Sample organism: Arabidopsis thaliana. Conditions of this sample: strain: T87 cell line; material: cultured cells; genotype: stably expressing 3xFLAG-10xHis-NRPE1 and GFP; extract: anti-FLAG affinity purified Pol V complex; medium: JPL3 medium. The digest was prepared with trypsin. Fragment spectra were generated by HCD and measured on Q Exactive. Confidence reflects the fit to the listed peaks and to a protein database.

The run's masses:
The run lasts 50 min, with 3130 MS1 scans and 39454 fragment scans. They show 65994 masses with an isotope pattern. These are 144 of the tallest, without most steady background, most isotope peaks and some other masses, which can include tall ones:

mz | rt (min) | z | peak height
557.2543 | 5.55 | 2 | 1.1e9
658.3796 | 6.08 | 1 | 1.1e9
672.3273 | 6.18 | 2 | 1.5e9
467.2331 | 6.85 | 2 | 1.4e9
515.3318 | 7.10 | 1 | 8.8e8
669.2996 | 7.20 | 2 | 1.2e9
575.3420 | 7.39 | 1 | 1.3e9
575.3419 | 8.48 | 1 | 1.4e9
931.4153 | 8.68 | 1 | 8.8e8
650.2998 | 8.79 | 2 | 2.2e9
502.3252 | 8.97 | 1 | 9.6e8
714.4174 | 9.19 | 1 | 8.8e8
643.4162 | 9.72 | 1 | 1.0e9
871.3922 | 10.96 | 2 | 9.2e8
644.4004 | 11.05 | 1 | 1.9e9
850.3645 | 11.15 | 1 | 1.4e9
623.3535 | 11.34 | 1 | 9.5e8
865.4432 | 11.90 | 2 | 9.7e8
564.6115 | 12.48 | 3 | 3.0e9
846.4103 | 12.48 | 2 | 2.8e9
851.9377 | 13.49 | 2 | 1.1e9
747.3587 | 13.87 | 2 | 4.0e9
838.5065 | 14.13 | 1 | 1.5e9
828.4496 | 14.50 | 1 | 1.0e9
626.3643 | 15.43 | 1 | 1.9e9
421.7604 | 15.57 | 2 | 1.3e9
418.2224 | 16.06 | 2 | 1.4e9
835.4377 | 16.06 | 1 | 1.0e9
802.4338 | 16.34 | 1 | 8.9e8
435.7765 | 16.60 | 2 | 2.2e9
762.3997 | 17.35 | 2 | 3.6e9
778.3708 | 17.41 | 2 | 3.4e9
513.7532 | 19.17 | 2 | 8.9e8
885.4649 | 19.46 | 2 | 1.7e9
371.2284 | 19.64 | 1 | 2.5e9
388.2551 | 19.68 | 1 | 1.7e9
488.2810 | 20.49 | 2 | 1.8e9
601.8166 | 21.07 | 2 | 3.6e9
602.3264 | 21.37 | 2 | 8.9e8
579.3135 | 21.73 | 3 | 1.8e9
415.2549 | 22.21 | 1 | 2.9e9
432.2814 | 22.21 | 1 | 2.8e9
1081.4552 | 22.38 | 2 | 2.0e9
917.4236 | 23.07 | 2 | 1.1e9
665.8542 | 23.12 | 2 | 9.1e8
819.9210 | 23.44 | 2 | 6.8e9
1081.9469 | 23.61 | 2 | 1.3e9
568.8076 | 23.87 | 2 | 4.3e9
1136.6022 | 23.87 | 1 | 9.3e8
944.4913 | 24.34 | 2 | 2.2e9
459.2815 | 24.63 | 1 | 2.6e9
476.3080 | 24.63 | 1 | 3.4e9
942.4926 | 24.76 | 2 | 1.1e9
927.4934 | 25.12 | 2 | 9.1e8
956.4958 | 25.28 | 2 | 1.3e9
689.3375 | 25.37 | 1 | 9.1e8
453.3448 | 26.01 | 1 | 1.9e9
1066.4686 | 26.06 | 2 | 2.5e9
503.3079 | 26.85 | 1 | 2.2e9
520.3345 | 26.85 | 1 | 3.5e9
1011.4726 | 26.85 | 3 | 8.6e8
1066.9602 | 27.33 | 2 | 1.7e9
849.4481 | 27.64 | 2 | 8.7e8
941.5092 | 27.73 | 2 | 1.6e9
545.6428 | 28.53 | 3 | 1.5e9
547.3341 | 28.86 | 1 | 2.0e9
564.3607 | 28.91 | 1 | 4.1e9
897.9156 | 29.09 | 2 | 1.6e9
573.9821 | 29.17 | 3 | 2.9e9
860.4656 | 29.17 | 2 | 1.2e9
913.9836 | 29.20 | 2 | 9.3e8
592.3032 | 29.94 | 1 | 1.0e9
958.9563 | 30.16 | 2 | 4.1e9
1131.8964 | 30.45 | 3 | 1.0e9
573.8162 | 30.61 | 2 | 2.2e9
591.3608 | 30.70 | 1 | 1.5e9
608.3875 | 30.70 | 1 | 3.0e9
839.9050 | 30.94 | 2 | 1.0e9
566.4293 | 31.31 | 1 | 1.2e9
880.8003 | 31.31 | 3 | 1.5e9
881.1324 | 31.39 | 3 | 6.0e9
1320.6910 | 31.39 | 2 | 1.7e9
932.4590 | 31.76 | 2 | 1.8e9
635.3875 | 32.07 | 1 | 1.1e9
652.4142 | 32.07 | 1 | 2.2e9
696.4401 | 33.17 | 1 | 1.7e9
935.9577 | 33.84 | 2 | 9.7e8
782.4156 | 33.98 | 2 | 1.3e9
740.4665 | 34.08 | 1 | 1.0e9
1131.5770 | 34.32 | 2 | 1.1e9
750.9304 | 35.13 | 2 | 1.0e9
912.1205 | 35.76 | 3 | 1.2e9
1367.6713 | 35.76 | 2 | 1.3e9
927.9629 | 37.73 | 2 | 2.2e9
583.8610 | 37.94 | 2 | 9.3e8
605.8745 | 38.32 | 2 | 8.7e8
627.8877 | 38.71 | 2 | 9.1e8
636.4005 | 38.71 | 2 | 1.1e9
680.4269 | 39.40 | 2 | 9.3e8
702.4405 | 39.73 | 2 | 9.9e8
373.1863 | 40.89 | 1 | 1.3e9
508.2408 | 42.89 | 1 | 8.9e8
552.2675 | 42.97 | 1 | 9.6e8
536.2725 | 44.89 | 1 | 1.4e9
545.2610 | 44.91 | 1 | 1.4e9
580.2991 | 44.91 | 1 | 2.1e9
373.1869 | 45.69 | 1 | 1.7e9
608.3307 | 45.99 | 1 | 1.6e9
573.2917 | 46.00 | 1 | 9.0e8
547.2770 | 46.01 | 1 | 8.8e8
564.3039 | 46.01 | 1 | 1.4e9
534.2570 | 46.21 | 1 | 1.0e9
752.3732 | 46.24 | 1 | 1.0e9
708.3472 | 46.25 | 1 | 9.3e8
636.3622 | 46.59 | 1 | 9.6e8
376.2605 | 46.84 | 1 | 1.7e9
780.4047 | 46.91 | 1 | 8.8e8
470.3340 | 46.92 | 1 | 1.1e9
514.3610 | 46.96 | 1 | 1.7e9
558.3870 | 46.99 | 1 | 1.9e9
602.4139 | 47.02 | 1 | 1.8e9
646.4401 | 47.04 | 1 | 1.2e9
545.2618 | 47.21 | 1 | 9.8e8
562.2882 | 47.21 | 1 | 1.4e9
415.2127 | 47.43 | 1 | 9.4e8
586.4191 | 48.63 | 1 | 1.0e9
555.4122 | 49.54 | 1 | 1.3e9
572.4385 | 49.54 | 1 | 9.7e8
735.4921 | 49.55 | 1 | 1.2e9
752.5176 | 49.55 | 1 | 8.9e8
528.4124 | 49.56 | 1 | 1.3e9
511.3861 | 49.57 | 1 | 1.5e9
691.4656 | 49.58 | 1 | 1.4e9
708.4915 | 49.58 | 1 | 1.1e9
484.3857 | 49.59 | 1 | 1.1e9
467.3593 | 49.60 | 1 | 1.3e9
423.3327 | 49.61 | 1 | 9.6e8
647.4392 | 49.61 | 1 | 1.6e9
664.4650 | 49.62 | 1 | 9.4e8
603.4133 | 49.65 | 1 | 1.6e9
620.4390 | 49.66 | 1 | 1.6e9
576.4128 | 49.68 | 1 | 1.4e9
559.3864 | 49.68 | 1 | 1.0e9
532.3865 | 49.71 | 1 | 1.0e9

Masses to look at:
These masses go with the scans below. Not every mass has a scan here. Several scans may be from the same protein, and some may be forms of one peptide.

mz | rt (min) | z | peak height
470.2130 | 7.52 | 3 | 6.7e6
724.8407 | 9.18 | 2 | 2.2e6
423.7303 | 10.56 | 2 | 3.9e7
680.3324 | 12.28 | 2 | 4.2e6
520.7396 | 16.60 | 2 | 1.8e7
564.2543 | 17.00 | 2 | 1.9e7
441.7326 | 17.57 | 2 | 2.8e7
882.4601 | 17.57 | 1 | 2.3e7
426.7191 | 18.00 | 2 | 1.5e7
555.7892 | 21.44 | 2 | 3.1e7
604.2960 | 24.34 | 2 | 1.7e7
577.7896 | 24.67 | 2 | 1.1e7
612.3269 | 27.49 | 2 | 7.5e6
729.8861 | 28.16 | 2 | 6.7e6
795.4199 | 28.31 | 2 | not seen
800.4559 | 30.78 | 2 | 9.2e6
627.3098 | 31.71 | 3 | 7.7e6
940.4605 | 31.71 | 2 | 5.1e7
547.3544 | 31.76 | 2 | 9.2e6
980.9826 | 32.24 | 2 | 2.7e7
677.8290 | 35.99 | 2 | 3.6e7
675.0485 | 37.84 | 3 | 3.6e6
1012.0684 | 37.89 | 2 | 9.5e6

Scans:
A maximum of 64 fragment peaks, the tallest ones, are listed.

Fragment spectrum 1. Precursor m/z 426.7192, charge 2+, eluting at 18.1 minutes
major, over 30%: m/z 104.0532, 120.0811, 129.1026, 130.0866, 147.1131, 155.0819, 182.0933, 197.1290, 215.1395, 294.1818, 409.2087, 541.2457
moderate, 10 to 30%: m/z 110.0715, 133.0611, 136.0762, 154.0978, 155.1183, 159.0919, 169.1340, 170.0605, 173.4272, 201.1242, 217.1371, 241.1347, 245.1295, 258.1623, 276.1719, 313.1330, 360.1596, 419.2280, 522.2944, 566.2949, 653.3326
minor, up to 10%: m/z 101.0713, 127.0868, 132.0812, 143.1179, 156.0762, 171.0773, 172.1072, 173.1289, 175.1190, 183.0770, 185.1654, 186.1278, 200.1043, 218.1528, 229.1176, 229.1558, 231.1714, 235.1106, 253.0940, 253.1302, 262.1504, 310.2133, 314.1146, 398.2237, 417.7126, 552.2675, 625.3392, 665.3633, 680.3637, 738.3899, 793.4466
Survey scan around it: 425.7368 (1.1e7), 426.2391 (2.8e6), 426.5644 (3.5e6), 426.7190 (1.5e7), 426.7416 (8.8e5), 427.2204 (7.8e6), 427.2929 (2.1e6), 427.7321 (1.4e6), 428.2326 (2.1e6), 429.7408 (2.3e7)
Assigned peaks: 147.11: y1 | 294.18: y2 | 409.21: y3 | 522.29: y4 | 653.33: y5 | 200.10: b2 | 129.10: y1-H2O | 130.09: y1-NH3 | 276.17: y2-H2O | 182.09: b2-H2O | 183.08: b2-NH3 | 313.13: b3-H2O | 314.11: b3-NH3 | 541.25: b5-H2O | 101.07: a1 | 172.11: a2 | 417.71: precursor-H2O 2+ | 201.12: internal-ID-CO | 229.12: internal-ID | 360.16: internal-MID | 104.05: imm. M | 120.08: imm. F
Peptide call: QAMIDFK
How sure: high

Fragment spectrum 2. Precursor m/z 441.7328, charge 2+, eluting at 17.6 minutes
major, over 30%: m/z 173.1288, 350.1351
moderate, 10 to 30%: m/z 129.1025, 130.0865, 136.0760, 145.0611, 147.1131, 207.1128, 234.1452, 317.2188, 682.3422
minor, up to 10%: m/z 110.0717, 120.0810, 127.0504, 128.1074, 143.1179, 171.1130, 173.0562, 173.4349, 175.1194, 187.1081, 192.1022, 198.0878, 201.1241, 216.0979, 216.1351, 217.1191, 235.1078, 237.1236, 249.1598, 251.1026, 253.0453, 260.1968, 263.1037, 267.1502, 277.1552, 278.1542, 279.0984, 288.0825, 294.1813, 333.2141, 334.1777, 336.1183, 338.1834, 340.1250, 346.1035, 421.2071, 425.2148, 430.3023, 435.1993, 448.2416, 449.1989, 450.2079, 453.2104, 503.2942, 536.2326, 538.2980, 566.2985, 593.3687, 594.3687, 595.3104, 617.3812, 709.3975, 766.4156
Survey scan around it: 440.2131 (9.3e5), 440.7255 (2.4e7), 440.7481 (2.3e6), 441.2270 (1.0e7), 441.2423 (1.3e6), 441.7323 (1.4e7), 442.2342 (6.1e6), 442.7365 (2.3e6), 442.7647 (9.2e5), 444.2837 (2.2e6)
Assigned peaks: 147.11: y1 | 234.15: y2 | 333.21: y3 | 448.24: y4 | 595.31: y5 | 682.34: y6 | 201.12: b2 | 129.10: y1-H2O | 130.09: y1-NH3 | 216.14: y2-H2O | 217.12: y2-NH3 | 173.13: a2 | 187.11: internal-VS | 207.11: internal-SF-CO | 235.11: internal-SF | 263.10: internal-FD | 350.14: internal-SFD | 120.08: imm. F
Peptide call: SISFDVSK
How sure: high

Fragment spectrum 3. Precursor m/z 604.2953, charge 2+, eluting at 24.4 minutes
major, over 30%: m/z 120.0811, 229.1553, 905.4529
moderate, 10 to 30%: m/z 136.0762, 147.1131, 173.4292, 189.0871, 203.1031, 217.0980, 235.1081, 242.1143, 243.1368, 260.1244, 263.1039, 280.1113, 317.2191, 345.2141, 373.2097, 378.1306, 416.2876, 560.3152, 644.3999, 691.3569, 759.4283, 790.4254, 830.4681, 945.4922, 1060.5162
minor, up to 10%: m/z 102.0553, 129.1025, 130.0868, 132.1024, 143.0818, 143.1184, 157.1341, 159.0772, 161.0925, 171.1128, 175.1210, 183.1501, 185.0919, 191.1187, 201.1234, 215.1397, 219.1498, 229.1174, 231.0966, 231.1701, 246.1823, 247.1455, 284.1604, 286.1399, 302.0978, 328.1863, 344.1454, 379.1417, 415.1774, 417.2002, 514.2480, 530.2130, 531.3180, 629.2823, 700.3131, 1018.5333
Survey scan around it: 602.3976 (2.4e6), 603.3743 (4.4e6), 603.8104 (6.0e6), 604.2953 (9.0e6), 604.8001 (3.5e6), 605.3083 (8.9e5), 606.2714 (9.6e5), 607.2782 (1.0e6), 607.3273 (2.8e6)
Assigned peaks: 147.11: y1 | 246.18: y2 | 317.22: y3 | 416.29: y4 | 531.32: y5 | 644.40: y6 | 759.43: y7 | 830.47: y8 | 945.49: y9 | 1060.52: y10 | 263.10: b2 | 378.13: b3 | 129.10: y1-H2O | 130.09: y1-NH3 | 229.16: y2-NH3 | 235.11: a2 | 143.12: internal-VA-CO | 171.11: internal-VA | 201.12: internal-DL-CO | 229.12: internal-DL | 286.14: internal-DVA | 302.10: internal-DDA | 328.19: internal-LDV | 344.15: internal-DLD | 120.08: imm. F
Peptide call: FDDADLDVAVK
How sure: very high

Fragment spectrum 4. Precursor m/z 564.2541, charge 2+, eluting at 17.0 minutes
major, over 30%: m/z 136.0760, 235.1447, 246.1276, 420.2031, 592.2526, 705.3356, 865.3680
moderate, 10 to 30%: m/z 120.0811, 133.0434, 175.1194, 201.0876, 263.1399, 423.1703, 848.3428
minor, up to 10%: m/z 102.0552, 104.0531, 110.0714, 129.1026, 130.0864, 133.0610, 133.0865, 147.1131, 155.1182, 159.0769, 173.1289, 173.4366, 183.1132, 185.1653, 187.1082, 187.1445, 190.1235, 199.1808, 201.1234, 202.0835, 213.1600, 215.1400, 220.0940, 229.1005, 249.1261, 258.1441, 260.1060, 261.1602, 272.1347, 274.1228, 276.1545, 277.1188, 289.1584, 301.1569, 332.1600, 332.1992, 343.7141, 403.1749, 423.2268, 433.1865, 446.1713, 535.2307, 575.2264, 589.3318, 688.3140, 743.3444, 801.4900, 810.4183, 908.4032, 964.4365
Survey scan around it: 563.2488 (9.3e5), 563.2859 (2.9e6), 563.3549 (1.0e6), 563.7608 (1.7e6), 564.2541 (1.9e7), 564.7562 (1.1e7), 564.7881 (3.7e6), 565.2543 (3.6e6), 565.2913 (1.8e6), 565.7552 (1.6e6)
Assigned peaks: 175.12: y1 | 420.20: y3 | 535.23: y4 | 592.25: y5 | 705.34: y6 | 865.37: y7 | 433.19: y7 2+ | 964.44: y8 | 263.14: b2 | 423.17: b3 | 272.13: y2-NH3 | 403.17: y3-NH3 | 575.23: y5-NH3 | 688.31: y6-NH3 | 848.34: y7-NH3 | 235.14: a2 | 246.13: internal-C[+57.0215]L-CO | 260.11: internal-VC[+57.0215] | 274.12: internal-C[+57.0215]L | 446.17: internal-C[+57.0215]LGD | 104.05: imm. M | 133.04: imm. C(cam) | 136.08: imm. Y
Peptide call: YVC[+57.0215]LGDMNR
How sure: very high

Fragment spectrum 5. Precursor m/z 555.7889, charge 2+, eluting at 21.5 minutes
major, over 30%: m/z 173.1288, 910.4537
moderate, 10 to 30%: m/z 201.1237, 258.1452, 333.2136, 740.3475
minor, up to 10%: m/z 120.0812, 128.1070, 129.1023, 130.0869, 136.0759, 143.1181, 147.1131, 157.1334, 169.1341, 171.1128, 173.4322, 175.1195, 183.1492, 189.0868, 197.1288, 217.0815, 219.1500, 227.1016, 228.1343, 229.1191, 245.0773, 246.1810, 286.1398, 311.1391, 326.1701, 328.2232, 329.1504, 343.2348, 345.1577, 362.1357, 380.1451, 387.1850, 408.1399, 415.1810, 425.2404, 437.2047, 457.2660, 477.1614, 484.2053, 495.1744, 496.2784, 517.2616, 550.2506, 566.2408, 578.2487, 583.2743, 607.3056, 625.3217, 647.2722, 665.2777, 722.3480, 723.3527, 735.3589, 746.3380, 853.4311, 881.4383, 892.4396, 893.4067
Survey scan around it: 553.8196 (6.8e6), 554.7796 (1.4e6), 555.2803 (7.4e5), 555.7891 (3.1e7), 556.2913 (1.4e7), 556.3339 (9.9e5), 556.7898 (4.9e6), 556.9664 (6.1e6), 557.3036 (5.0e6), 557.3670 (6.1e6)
Assigned peaks: 147.11: y1 | 246.18: y2 | 333.21: y3 | 496.28: y4 | 625.32: y5 | 740.35: y6 | 853.43: y7 | 910.45: y8 | 201.12: b2 | 258.15: b3 | 129.10: y1-H2O | 130.09: y1-NH3 | 607.31: y5-H2O | 892.44: y8-H2O | 173.13: a2 | 143.12: internal-LG-CO | 171.11: internal-LG | 217.08: internal-DE-CO | 229.12: internal-LD | 245.08: internal-DE | 286.14: internal-GLD | 362.14: internal-EYS-H2O | 380.15: internal-EYS | 408.14: internal-DEY | 415.18: internal-GLDE | 495.17: internal-DEYS | 136.08: imm. Y
Peptide call: SLGLDEYSVK
How sure: very high

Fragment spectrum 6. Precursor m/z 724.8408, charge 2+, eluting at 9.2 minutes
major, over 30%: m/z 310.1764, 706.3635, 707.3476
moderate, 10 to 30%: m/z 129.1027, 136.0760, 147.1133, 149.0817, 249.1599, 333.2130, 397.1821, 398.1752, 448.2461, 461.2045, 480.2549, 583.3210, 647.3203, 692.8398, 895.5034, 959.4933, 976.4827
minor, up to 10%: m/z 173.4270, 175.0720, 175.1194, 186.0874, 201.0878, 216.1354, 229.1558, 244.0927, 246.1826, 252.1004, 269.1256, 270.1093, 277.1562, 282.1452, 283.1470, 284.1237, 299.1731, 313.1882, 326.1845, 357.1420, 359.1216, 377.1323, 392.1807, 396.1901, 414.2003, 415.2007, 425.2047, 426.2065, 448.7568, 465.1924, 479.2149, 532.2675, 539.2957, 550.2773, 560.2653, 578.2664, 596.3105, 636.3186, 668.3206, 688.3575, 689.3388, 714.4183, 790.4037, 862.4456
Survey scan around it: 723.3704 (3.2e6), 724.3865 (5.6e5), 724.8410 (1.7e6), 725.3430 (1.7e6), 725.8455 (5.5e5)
Assigned peaks: 175.12: y1 | 647.32: y5 | 862.45: y7 | 959.49: y8 | 480.25: y8 2+ | 668.32: y12 2+ | 201.09: b2 | 583.32: y5-CH4SO | 895.50: y8-CH4SO | 636.32: y12-CH4SO 2+ | 270.11: b3-H2O | 357.14: b4-H2O | 692.84: precursor-CH4SO 2+
Peptide call: [+42.0106]-ASSSDPSKPVM[+15.9949]ER
How sure: high

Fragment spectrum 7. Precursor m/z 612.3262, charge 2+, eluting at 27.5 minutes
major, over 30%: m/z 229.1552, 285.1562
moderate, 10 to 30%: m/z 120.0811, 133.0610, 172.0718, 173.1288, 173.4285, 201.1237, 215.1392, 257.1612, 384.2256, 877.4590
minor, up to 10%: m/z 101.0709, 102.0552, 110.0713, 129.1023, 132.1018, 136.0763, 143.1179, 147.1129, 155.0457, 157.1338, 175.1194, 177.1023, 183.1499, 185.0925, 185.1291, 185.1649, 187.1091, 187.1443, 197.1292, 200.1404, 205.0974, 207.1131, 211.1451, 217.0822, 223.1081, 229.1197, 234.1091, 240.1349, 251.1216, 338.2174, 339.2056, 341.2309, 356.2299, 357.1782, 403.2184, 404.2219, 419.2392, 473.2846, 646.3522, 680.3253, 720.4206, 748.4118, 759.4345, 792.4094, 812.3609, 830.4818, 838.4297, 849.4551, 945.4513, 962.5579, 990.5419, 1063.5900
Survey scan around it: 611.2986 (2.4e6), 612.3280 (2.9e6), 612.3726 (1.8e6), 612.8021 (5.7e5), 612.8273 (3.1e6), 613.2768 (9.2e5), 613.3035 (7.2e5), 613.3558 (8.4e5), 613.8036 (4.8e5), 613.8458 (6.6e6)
Assigned peaks: 133.06: y1 | 234.11: y2 | 185.13: b2 | 341.23: b3 | 748.41: b6 | 877.46: b7 | 990.54: b8 | 217.08: y2-NH3 | 157.13: a2 | 720.42: a6 | 102.06: imm. E | 120.08: imm. F | 136.08: imm. Y
Peptide call: ALRPYFELTN
How sure: very high

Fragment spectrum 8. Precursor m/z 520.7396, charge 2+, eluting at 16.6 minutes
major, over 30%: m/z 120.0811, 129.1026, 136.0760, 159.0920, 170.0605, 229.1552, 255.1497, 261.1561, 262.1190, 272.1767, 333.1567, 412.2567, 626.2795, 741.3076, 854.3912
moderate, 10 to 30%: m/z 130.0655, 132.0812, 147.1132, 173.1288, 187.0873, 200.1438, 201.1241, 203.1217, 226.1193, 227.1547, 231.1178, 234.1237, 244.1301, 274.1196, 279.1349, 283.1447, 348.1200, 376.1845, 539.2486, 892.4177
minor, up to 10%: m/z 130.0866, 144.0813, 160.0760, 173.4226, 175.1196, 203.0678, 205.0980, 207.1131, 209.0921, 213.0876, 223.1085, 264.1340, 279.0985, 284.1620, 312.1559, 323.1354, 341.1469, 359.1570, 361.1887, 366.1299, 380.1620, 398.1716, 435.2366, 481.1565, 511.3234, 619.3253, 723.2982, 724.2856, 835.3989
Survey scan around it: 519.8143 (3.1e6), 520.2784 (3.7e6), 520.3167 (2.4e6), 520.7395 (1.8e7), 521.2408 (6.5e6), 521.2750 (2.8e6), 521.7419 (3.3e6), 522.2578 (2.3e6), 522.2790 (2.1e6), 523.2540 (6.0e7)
Assigned peaks: 147.11: y1 | 261.16: y2 | 376.18: y3 | 539.25: y4 | 626.28: y5 | 741.31: y6 | 854.39: y7 | 129.10: y1-H2O | 130.09: y1-NH3 | 244.13: y2-NH3 | 359.16: y3-NH3 | 723.30: y6-H2O | 724.29: y6-NH3 | 272.18: a2 | 348.12: internal-DSY-H2O | 366.13: internal-DSY | 481.16: internal-DSYD | 136.08: imm. Y | 159.09: imm. W
Peptide call: WLDSYDNK
How sure: very high

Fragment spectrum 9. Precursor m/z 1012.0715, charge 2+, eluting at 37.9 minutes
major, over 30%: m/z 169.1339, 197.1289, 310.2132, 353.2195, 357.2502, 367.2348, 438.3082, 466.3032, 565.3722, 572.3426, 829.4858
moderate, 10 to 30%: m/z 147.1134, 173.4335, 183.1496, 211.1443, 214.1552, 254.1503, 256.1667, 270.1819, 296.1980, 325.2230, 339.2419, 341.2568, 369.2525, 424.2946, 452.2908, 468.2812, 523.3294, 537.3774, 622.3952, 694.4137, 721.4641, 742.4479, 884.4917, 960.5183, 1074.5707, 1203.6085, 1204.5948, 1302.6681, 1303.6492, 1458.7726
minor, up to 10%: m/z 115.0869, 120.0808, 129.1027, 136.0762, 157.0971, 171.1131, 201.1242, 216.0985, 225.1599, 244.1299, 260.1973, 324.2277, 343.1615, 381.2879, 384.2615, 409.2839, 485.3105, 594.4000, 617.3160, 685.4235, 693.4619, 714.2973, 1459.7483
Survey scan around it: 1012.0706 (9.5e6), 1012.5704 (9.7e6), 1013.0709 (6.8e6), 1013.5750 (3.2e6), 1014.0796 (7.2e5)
Assigned peaks: 147.11: y1 | 260.20: y2 | 357.25: y3 | 485.31: y4 | 572.34: y5 | 685.42: y6 | 742.45: y7 | 829.49: y8 | 960.52: y9 | 1074.57: y10 | 1203.61: y11 | 1302.67: y12 | 1458.77: y14 | 884.49: y17 2+ | 157.10: b2 | 256.17: b3 | 353.22: b4 | 452.29: b5 | 565.37: b6 | 622.40: b7 | 721.46: b8 | 339.24: y3-H2O | 468.28: y4-NH3 | 129.10: a2 | 325.22: a4 | 424.29: a5 | 537.38: a6 | 594.40: a7 | 254.15: internal-GVP | 270.18: internal-VLG | 296.20: internal-VPV | 310.21: internal-PVL | 343.16: internal-VEN | 367.23: internal-PVLG | 369.25: internal-VLGV | 409.28: internal-VPVL | 466.30: internal-PVLGV
Peptide call: VGVPVLGVVENMSGLSQPLK
How sure: very high

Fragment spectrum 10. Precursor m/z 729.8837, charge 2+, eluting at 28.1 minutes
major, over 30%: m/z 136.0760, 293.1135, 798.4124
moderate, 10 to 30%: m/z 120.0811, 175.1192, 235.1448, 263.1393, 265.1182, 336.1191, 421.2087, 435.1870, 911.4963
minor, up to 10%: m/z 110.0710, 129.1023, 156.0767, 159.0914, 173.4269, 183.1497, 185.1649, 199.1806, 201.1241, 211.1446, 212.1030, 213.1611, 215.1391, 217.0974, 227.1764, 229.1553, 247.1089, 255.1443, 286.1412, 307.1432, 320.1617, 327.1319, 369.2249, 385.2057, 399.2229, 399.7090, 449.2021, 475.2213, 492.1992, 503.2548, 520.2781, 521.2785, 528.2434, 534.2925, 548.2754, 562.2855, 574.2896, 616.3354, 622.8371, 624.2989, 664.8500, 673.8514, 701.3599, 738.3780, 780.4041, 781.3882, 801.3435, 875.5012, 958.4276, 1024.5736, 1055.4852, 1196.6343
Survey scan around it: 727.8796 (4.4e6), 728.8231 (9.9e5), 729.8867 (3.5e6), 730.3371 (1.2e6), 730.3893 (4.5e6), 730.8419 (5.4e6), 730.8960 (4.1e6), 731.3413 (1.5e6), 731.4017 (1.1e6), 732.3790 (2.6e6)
Assigned peaks: 175.12: y1 | 701.36: y6 | 798.41: y7 | 399.71: y7 2+ | 911.50: y8 | 1024.57: y9 | 1196.63: y11 | 263.14: b2 | 320.16: b3 | 435.19: b4 | 548.28: b5 | 780.40: y7-H2O | 781.39: y7-NH3 | 235.14: a2 | 520.28: a5 | 183.15: internal-IP-CO | 199.18: internal-II-CO | 201.12: internal-LS | 211.14: internal-IP | 212.10: internal-PN | 227.18: internal-II | 286.14: internal-GDI | 336.12: internal-YGD | 399.22: internal-GDII | 449.20: internal-YGDI | 624.30: internal-PPNLSD | 136.08: imm. Y
Peptide call: VYGDIIPPNLSDR
How sure: very high

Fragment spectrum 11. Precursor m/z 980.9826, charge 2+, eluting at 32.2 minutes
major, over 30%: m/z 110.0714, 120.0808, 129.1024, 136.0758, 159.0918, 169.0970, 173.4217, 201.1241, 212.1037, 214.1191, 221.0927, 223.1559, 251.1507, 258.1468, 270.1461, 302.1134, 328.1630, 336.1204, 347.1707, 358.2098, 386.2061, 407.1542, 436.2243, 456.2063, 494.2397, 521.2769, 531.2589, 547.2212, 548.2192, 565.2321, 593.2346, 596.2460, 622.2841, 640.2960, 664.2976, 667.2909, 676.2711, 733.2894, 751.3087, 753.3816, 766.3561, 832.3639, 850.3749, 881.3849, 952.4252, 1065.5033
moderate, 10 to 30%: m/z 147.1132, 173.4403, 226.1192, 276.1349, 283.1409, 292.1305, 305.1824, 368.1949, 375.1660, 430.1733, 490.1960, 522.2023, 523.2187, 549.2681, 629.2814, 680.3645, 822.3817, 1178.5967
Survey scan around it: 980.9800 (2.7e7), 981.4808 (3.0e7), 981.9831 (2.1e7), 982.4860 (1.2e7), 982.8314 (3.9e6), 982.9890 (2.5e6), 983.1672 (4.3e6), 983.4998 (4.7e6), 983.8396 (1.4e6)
Assigned peaks: 147.11: y1 | 305.18: y3 | 436.22: y4 | 596.25: y5 | 667.29: y6 | 766.36: y7 | 881.38: y8 | 952.43: y9 | 1065.50: y10 | 1178.60: y11 | 214.12: b2 | 328.16: b3 | 129.10: y1-H2O | 270.15: internal-PAT | 283.14: internal-NPA | 456.21: internal-PATGE
Peptide call: VNNPATGEIIADVAC[+57.0215]MGTK
How sure: very high

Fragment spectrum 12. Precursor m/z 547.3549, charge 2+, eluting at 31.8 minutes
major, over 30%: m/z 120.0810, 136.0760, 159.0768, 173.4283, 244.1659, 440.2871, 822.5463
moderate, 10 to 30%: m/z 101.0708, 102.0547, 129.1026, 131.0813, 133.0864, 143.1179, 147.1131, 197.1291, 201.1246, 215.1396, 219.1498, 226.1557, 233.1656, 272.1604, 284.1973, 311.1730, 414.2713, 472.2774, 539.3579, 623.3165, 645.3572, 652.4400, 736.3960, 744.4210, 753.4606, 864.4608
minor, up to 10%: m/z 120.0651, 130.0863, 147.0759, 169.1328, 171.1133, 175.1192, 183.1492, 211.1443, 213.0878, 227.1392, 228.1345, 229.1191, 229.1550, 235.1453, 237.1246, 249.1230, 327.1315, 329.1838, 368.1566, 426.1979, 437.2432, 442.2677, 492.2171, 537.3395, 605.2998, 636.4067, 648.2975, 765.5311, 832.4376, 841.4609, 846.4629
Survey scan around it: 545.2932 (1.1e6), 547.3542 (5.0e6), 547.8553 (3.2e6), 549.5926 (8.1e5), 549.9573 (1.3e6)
Assigned peaks: 147.11: y1 | 244.17: y2 | 440.29: y4 | 539.36: y5 | 652.44: y6 | 765.53: y7 | 822.55: y8 | 159.08: b2 | 272.16: b3 | 329.18: b4 | 442.27: b5 | 129.10: y1-H2O | 130.09: y1-NH3 | 226.16: y2-H2O | 227.14: y2-NH3 | 311.17: b4-H2O | 537.34: b6-H2O | 636.41: b7-H2O | 131.08: a2 | 414.27: a5 | 228.13: internal-GLG | 284.20: internal-LGL
Peptide call: TGLGLLVPVPK
How sure: very high

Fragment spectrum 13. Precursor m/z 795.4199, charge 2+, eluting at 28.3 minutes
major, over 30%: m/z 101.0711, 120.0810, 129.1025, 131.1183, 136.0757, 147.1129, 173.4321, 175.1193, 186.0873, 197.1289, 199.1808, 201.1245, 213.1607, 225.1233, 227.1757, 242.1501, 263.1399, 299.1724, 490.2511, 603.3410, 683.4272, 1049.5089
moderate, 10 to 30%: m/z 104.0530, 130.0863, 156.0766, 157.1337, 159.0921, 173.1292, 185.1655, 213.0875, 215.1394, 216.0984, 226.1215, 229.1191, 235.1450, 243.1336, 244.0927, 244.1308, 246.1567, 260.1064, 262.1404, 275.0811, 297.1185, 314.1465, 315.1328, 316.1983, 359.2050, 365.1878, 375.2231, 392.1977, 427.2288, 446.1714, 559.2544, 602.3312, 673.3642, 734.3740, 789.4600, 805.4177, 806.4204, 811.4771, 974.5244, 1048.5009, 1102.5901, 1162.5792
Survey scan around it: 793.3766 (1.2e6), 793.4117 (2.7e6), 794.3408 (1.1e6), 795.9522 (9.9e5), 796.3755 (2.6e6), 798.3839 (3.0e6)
Assigned peaks: 147.11: y1 | 262.14: y2 | 375.22: y3 | 490.25: y4 | 603.34: y5 | 734.37: y6 | 805.42: y7 | 1048.50: y9 | 242.15: b2 | 299.17: b3 | 427.23: b4 | 129.10: y1-H2O | 130.09: y1-NH3 | 244.13: y2-H2O | 225.12: b2-NH3 | 314.15: internal-QGQ | 315.13: internal-DQA | 446.17: internal-DQAM | 101.07: imm. Q | 104.05: imm. M | 806.42: y7 isotope | 1049.51: y9 isotope
Peptide call: LQGQIDQAMIDLDK as its M+2 isotope
How sure: high

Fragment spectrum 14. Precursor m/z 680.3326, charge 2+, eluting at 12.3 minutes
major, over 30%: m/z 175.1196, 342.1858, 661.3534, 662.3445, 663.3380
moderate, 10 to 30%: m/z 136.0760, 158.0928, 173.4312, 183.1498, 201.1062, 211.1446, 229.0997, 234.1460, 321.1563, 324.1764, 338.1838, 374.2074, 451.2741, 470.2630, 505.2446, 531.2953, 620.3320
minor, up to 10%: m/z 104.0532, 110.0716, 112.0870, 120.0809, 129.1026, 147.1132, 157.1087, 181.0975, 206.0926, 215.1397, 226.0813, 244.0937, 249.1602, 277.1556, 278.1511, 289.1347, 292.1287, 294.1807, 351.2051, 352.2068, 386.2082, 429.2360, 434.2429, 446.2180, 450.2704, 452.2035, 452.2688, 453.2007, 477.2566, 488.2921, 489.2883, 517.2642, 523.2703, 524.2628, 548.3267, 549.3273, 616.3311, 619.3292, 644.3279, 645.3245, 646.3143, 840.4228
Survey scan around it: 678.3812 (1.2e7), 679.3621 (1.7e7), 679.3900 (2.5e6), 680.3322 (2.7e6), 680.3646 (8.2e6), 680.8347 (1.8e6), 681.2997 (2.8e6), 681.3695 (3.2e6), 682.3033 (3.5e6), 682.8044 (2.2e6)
Assigned peaks: 147.11: y1 | 234.15: y2 | 517.26: y5 | 616.33: y6 | 840.42: y8 | 244.09: b2 | 129.10: y1-H2O | 226.08: b2-H2O | 110.07: imm. H | 136.08: imm. Y
Peptide call: ENLYSHVAPDSK
How sure: high

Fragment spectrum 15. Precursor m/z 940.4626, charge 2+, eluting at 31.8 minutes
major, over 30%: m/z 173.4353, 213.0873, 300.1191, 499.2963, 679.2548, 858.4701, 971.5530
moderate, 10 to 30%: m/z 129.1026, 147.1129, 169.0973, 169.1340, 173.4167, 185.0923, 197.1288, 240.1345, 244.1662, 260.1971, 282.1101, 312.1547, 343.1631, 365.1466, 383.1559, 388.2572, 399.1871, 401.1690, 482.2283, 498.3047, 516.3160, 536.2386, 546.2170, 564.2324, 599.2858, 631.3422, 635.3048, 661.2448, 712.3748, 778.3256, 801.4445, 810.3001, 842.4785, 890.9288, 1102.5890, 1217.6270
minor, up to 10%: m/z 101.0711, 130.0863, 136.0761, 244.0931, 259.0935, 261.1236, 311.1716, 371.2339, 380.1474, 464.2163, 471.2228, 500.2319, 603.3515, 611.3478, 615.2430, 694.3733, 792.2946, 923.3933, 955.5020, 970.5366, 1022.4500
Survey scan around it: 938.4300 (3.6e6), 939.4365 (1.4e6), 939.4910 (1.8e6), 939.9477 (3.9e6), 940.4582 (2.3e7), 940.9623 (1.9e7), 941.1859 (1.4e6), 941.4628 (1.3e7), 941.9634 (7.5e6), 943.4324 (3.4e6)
Assigned peaks: 147.11: y1 | 260.20: y2 | 388.26: y3 | 516.32: y4 | 631.34: y5 | 801.44: y7 | 858.47: y8 | 971.55: y9 | 1102.59: y10 | 1217.63: y11 | 890.93: y16 2+ | 197.13: b2 | 312.15: b3 | 399.19: b4 | 500.23: b5 | 778.33: b7 | 1022.45: b9 | 129.10: y1-H2O | 130.09: y1-NH3 | 371.23: y3-NH3 | 498.30: y4-H2O | 482.23: b5-H2O | 169.13: a2 | 185.09: internal-PD-CO | 213.09: internal-PD | 244.09: internal-DQ | 282.11: internal-PDS-H2O | 300.12: internal-PDS | 343.16: internal-GGLD | 380.15: internal-TYD | 401.17: internal-PDST | 564.23: internal-PDSTY | 679.25: internal-PDSTYD | 101.07: imm. Q | 136.08: imm. Y
Peptide call: VPDSTYDMIGGLDQQIK
How sure: very high

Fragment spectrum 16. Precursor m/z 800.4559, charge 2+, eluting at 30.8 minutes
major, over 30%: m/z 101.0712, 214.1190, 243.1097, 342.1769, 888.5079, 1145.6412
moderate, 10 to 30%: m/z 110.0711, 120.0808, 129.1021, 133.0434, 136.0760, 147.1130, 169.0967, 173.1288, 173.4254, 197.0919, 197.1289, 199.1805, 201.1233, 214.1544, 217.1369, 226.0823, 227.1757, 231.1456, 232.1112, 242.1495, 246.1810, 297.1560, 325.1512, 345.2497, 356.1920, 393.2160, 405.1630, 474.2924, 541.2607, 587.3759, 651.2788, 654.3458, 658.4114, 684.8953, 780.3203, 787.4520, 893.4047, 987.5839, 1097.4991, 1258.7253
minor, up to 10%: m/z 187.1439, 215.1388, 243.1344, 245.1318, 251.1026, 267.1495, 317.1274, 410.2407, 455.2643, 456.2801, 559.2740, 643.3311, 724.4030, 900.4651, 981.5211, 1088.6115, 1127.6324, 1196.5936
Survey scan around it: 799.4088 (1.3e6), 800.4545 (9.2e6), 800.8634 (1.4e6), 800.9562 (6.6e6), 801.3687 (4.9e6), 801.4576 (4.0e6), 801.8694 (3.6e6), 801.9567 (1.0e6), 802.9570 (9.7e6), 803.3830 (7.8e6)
Assigned peaks: 147.11: y1 | 246.18: y2 | 345.25: y3 | 474.29: y4 | 587.38: y5 | 658.41: y6 | 787.45: y7 | 888.51: y8 | 1088.61: y10 | 1145.64: y11 | 1258.73: y12 | 214.12: b2 | 342.18: b3 | 455.26: b4 | 129.10: y1-H2O | 456.28: y4-H2O | 1127.63: y11-H2O | 684.90: y13-H2O 2+ | 197.09: b2-NH3 | 325.15: b3-NH3 | 173.13: internal-TV-CO | 201.12: internal-TV | 214.15: internal-QI-CO | 215.14: internal-IE-CO | 242.15: internal-QI | 243.11: internal-NQ | 243.13: internal-IE | 356.19: internal-NQI | 101.07: imm. Q
Peptide call: VNQIGTVTEAIEVVK
How sure: very high

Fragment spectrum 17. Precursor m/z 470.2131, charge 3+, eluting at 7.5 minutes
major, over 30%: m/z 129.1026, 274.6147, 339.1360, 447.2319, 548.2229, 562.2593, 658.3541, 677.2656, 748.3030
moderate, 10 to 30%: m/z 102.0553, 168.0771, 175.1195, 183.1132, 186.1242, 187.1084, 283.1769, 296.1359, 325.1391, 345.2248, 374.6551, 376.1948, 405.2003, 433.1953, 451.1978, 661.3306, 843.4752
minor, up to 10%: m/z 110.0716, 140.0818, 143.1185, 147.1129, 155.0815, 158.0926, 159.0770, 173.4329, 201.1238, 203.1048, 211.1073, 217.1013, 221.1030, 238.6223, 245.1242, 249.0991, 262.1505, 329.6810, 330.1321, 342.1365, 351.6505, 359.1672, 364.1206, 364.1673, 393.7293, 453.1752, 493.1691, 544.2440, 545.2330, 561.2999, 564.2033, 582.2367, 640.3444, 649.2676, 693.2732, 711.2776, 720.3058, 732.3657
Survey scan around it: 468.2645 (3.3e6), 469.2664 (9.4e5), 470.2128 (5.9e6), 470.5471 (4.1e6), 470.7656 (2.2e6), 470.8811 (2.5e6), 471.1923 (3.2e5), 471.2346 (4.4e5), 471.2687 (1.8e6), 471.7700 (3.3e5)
Assigned peaks: 175.12: y1 | 548.22: y4 | 274.61: y4 2+ | 677.27: y5 | 339.14: y5 2+ | 748.30: y6 | 374.66: y6 2+ | 661.33: b5 | 732.37: b6 | 158.09: y1-NH3 | 330.13: y5-H2O 2+ | 102.06: imm. E
Peptide call: [+42.0106]-VKDEFAEEEDR
How sure: moderate

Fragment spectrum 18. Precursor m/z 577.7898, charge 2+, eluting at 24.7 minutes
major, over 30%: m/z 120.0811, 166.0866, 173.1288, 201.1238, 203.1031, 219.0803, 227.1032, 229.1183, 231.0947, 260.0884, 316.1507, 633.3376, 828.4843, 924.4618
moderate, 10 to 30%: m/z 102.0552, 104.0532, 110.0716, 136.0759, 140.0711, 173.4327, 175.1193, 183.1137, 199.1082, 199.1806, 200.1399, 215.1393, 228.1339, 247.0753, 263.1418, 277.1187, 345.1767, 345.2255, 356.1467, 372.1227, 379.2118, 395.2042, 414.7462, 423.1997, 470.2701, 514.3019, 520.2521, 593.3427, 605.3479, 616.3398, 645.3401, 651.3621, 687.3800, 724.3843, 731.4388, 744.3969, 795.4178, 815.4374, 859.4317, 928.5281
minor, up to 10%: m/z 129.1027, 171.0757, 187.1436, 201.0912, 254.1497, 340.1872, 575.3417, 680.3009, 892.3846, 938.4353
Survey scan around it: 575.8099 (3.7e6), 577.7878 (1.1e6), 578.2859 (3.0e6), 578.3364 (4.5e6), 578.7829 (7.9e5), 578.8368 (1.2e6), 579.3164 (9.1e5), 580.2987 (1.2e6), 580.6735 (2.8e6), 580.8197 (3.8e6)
Assigned peaks: 680.30: b6 | 892.38: b8-H2O | 102.06: imm. E | 110.07: imm. H
Peptide call: HDELGQETLL
How sure: very low

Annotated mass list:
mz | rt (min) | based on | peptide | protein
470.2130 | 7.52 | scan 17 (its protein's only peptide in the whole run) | [+42.0106]-VKDEFAEEEDR (uncertain) | MDH9.2, if the peptide is right (rests on one peptide)
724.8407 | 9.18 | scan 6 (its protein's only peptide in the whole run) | [+42.0106]-ASSSDPSKPVM[+15.9949]ER | Uncharacterized protein (A0A178WF68) (rests on one peptide)
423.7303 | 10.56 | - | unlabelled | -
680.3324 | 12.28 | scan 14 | ENLYSHVAPDSK | SLP2
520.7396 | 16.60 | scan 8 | WLDSYDNK | ALDH5F1
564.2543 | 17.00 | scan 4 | YVC[+57.0215]LGDMNR | ALDH5F1
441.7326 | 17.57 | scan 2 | SISFDVSK | STKL1 (or a close relative)
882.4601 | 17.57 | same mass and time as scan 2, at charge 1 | SISFDVSK | STKL1 (or a close relative)
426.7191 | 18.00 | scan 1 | QAMIDFK | STKL1 (or a close relative)
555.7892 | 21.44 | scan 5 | SLGLDEYSVK | STKL1
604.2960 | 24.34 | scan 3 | FDDADLDVAVK | ALDH5F1
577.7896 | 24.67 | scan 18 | HDELGQETLL (only a guess) | RPN3A (or a close relative), if the peptide is right
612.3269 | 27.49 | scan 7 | ALRPYFELTN | RPN3A
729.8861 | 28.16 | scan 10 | VYGDIIPPNLSDR | ALDH5F1
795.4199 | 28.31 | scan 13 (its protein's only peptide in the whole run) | LQGQIDQAMIDLDK as its M+2 isotope | ENO3 (rests on one peptide)
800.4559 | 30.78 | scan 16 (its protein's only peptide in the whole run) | VNQIGTVTEAIEVVK | ENO3 (rests on one peptide)
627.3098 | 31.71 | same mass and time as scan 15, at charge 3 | VPDSTYDMIGGLDQQIK | RPT6A (or a close relative)
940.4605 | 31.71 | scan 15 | VPDSTYDMIGGLDQQIK | RPT6A (or a close relative)
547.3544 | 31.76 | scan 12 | TGLGLLVPVPK | SLP2
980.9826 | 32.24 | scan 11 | VNNPATGEIIADVAC[+57.0215]MGTK | ALDH5F1
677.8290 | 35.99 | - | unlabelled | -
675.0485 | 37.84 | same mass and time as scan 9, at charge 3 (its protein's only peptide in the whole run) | VGVPVLGVVENMSGLSQPLK | NBP35 (rests on one peptide)
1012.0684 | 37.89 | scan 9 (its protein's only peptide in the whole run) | VGVPVLGVVENMSGLSQPLK | NBP35 (rests on one peptide)

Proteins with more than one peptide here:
- Scans 1, 2 and 5: 3 peptides of Transcription factor STKL1 (STKL1, Q8LG05). These scans cover residues 154-160, 181-188 and 289-298 of its 345 residues. 2 of the peptides could also come from a close relative.
- Scans 3, 4, 8, 10 and 11: 5 peptides of Succinate-semialdehyde dehydrogenase, mitochondrial (ALDH5F1, Q9SAK4). These scans cover residues 61-68, 72-90, 168-180, 307-317 and 519-527 of its 528 residues.
- Scans 12 and 14: 2 peptides of Shewanella-like protein phosphatase 2 (SLP2, Q944L7). These scans cover residues 363-385 of its 391 residues.
- Scans 13 and 16: 2 peptides of Cytosolic enolase 3 (ENO3, Q9ZW34). These scans cover residues 128-141 and 387-401 of its 475 residues.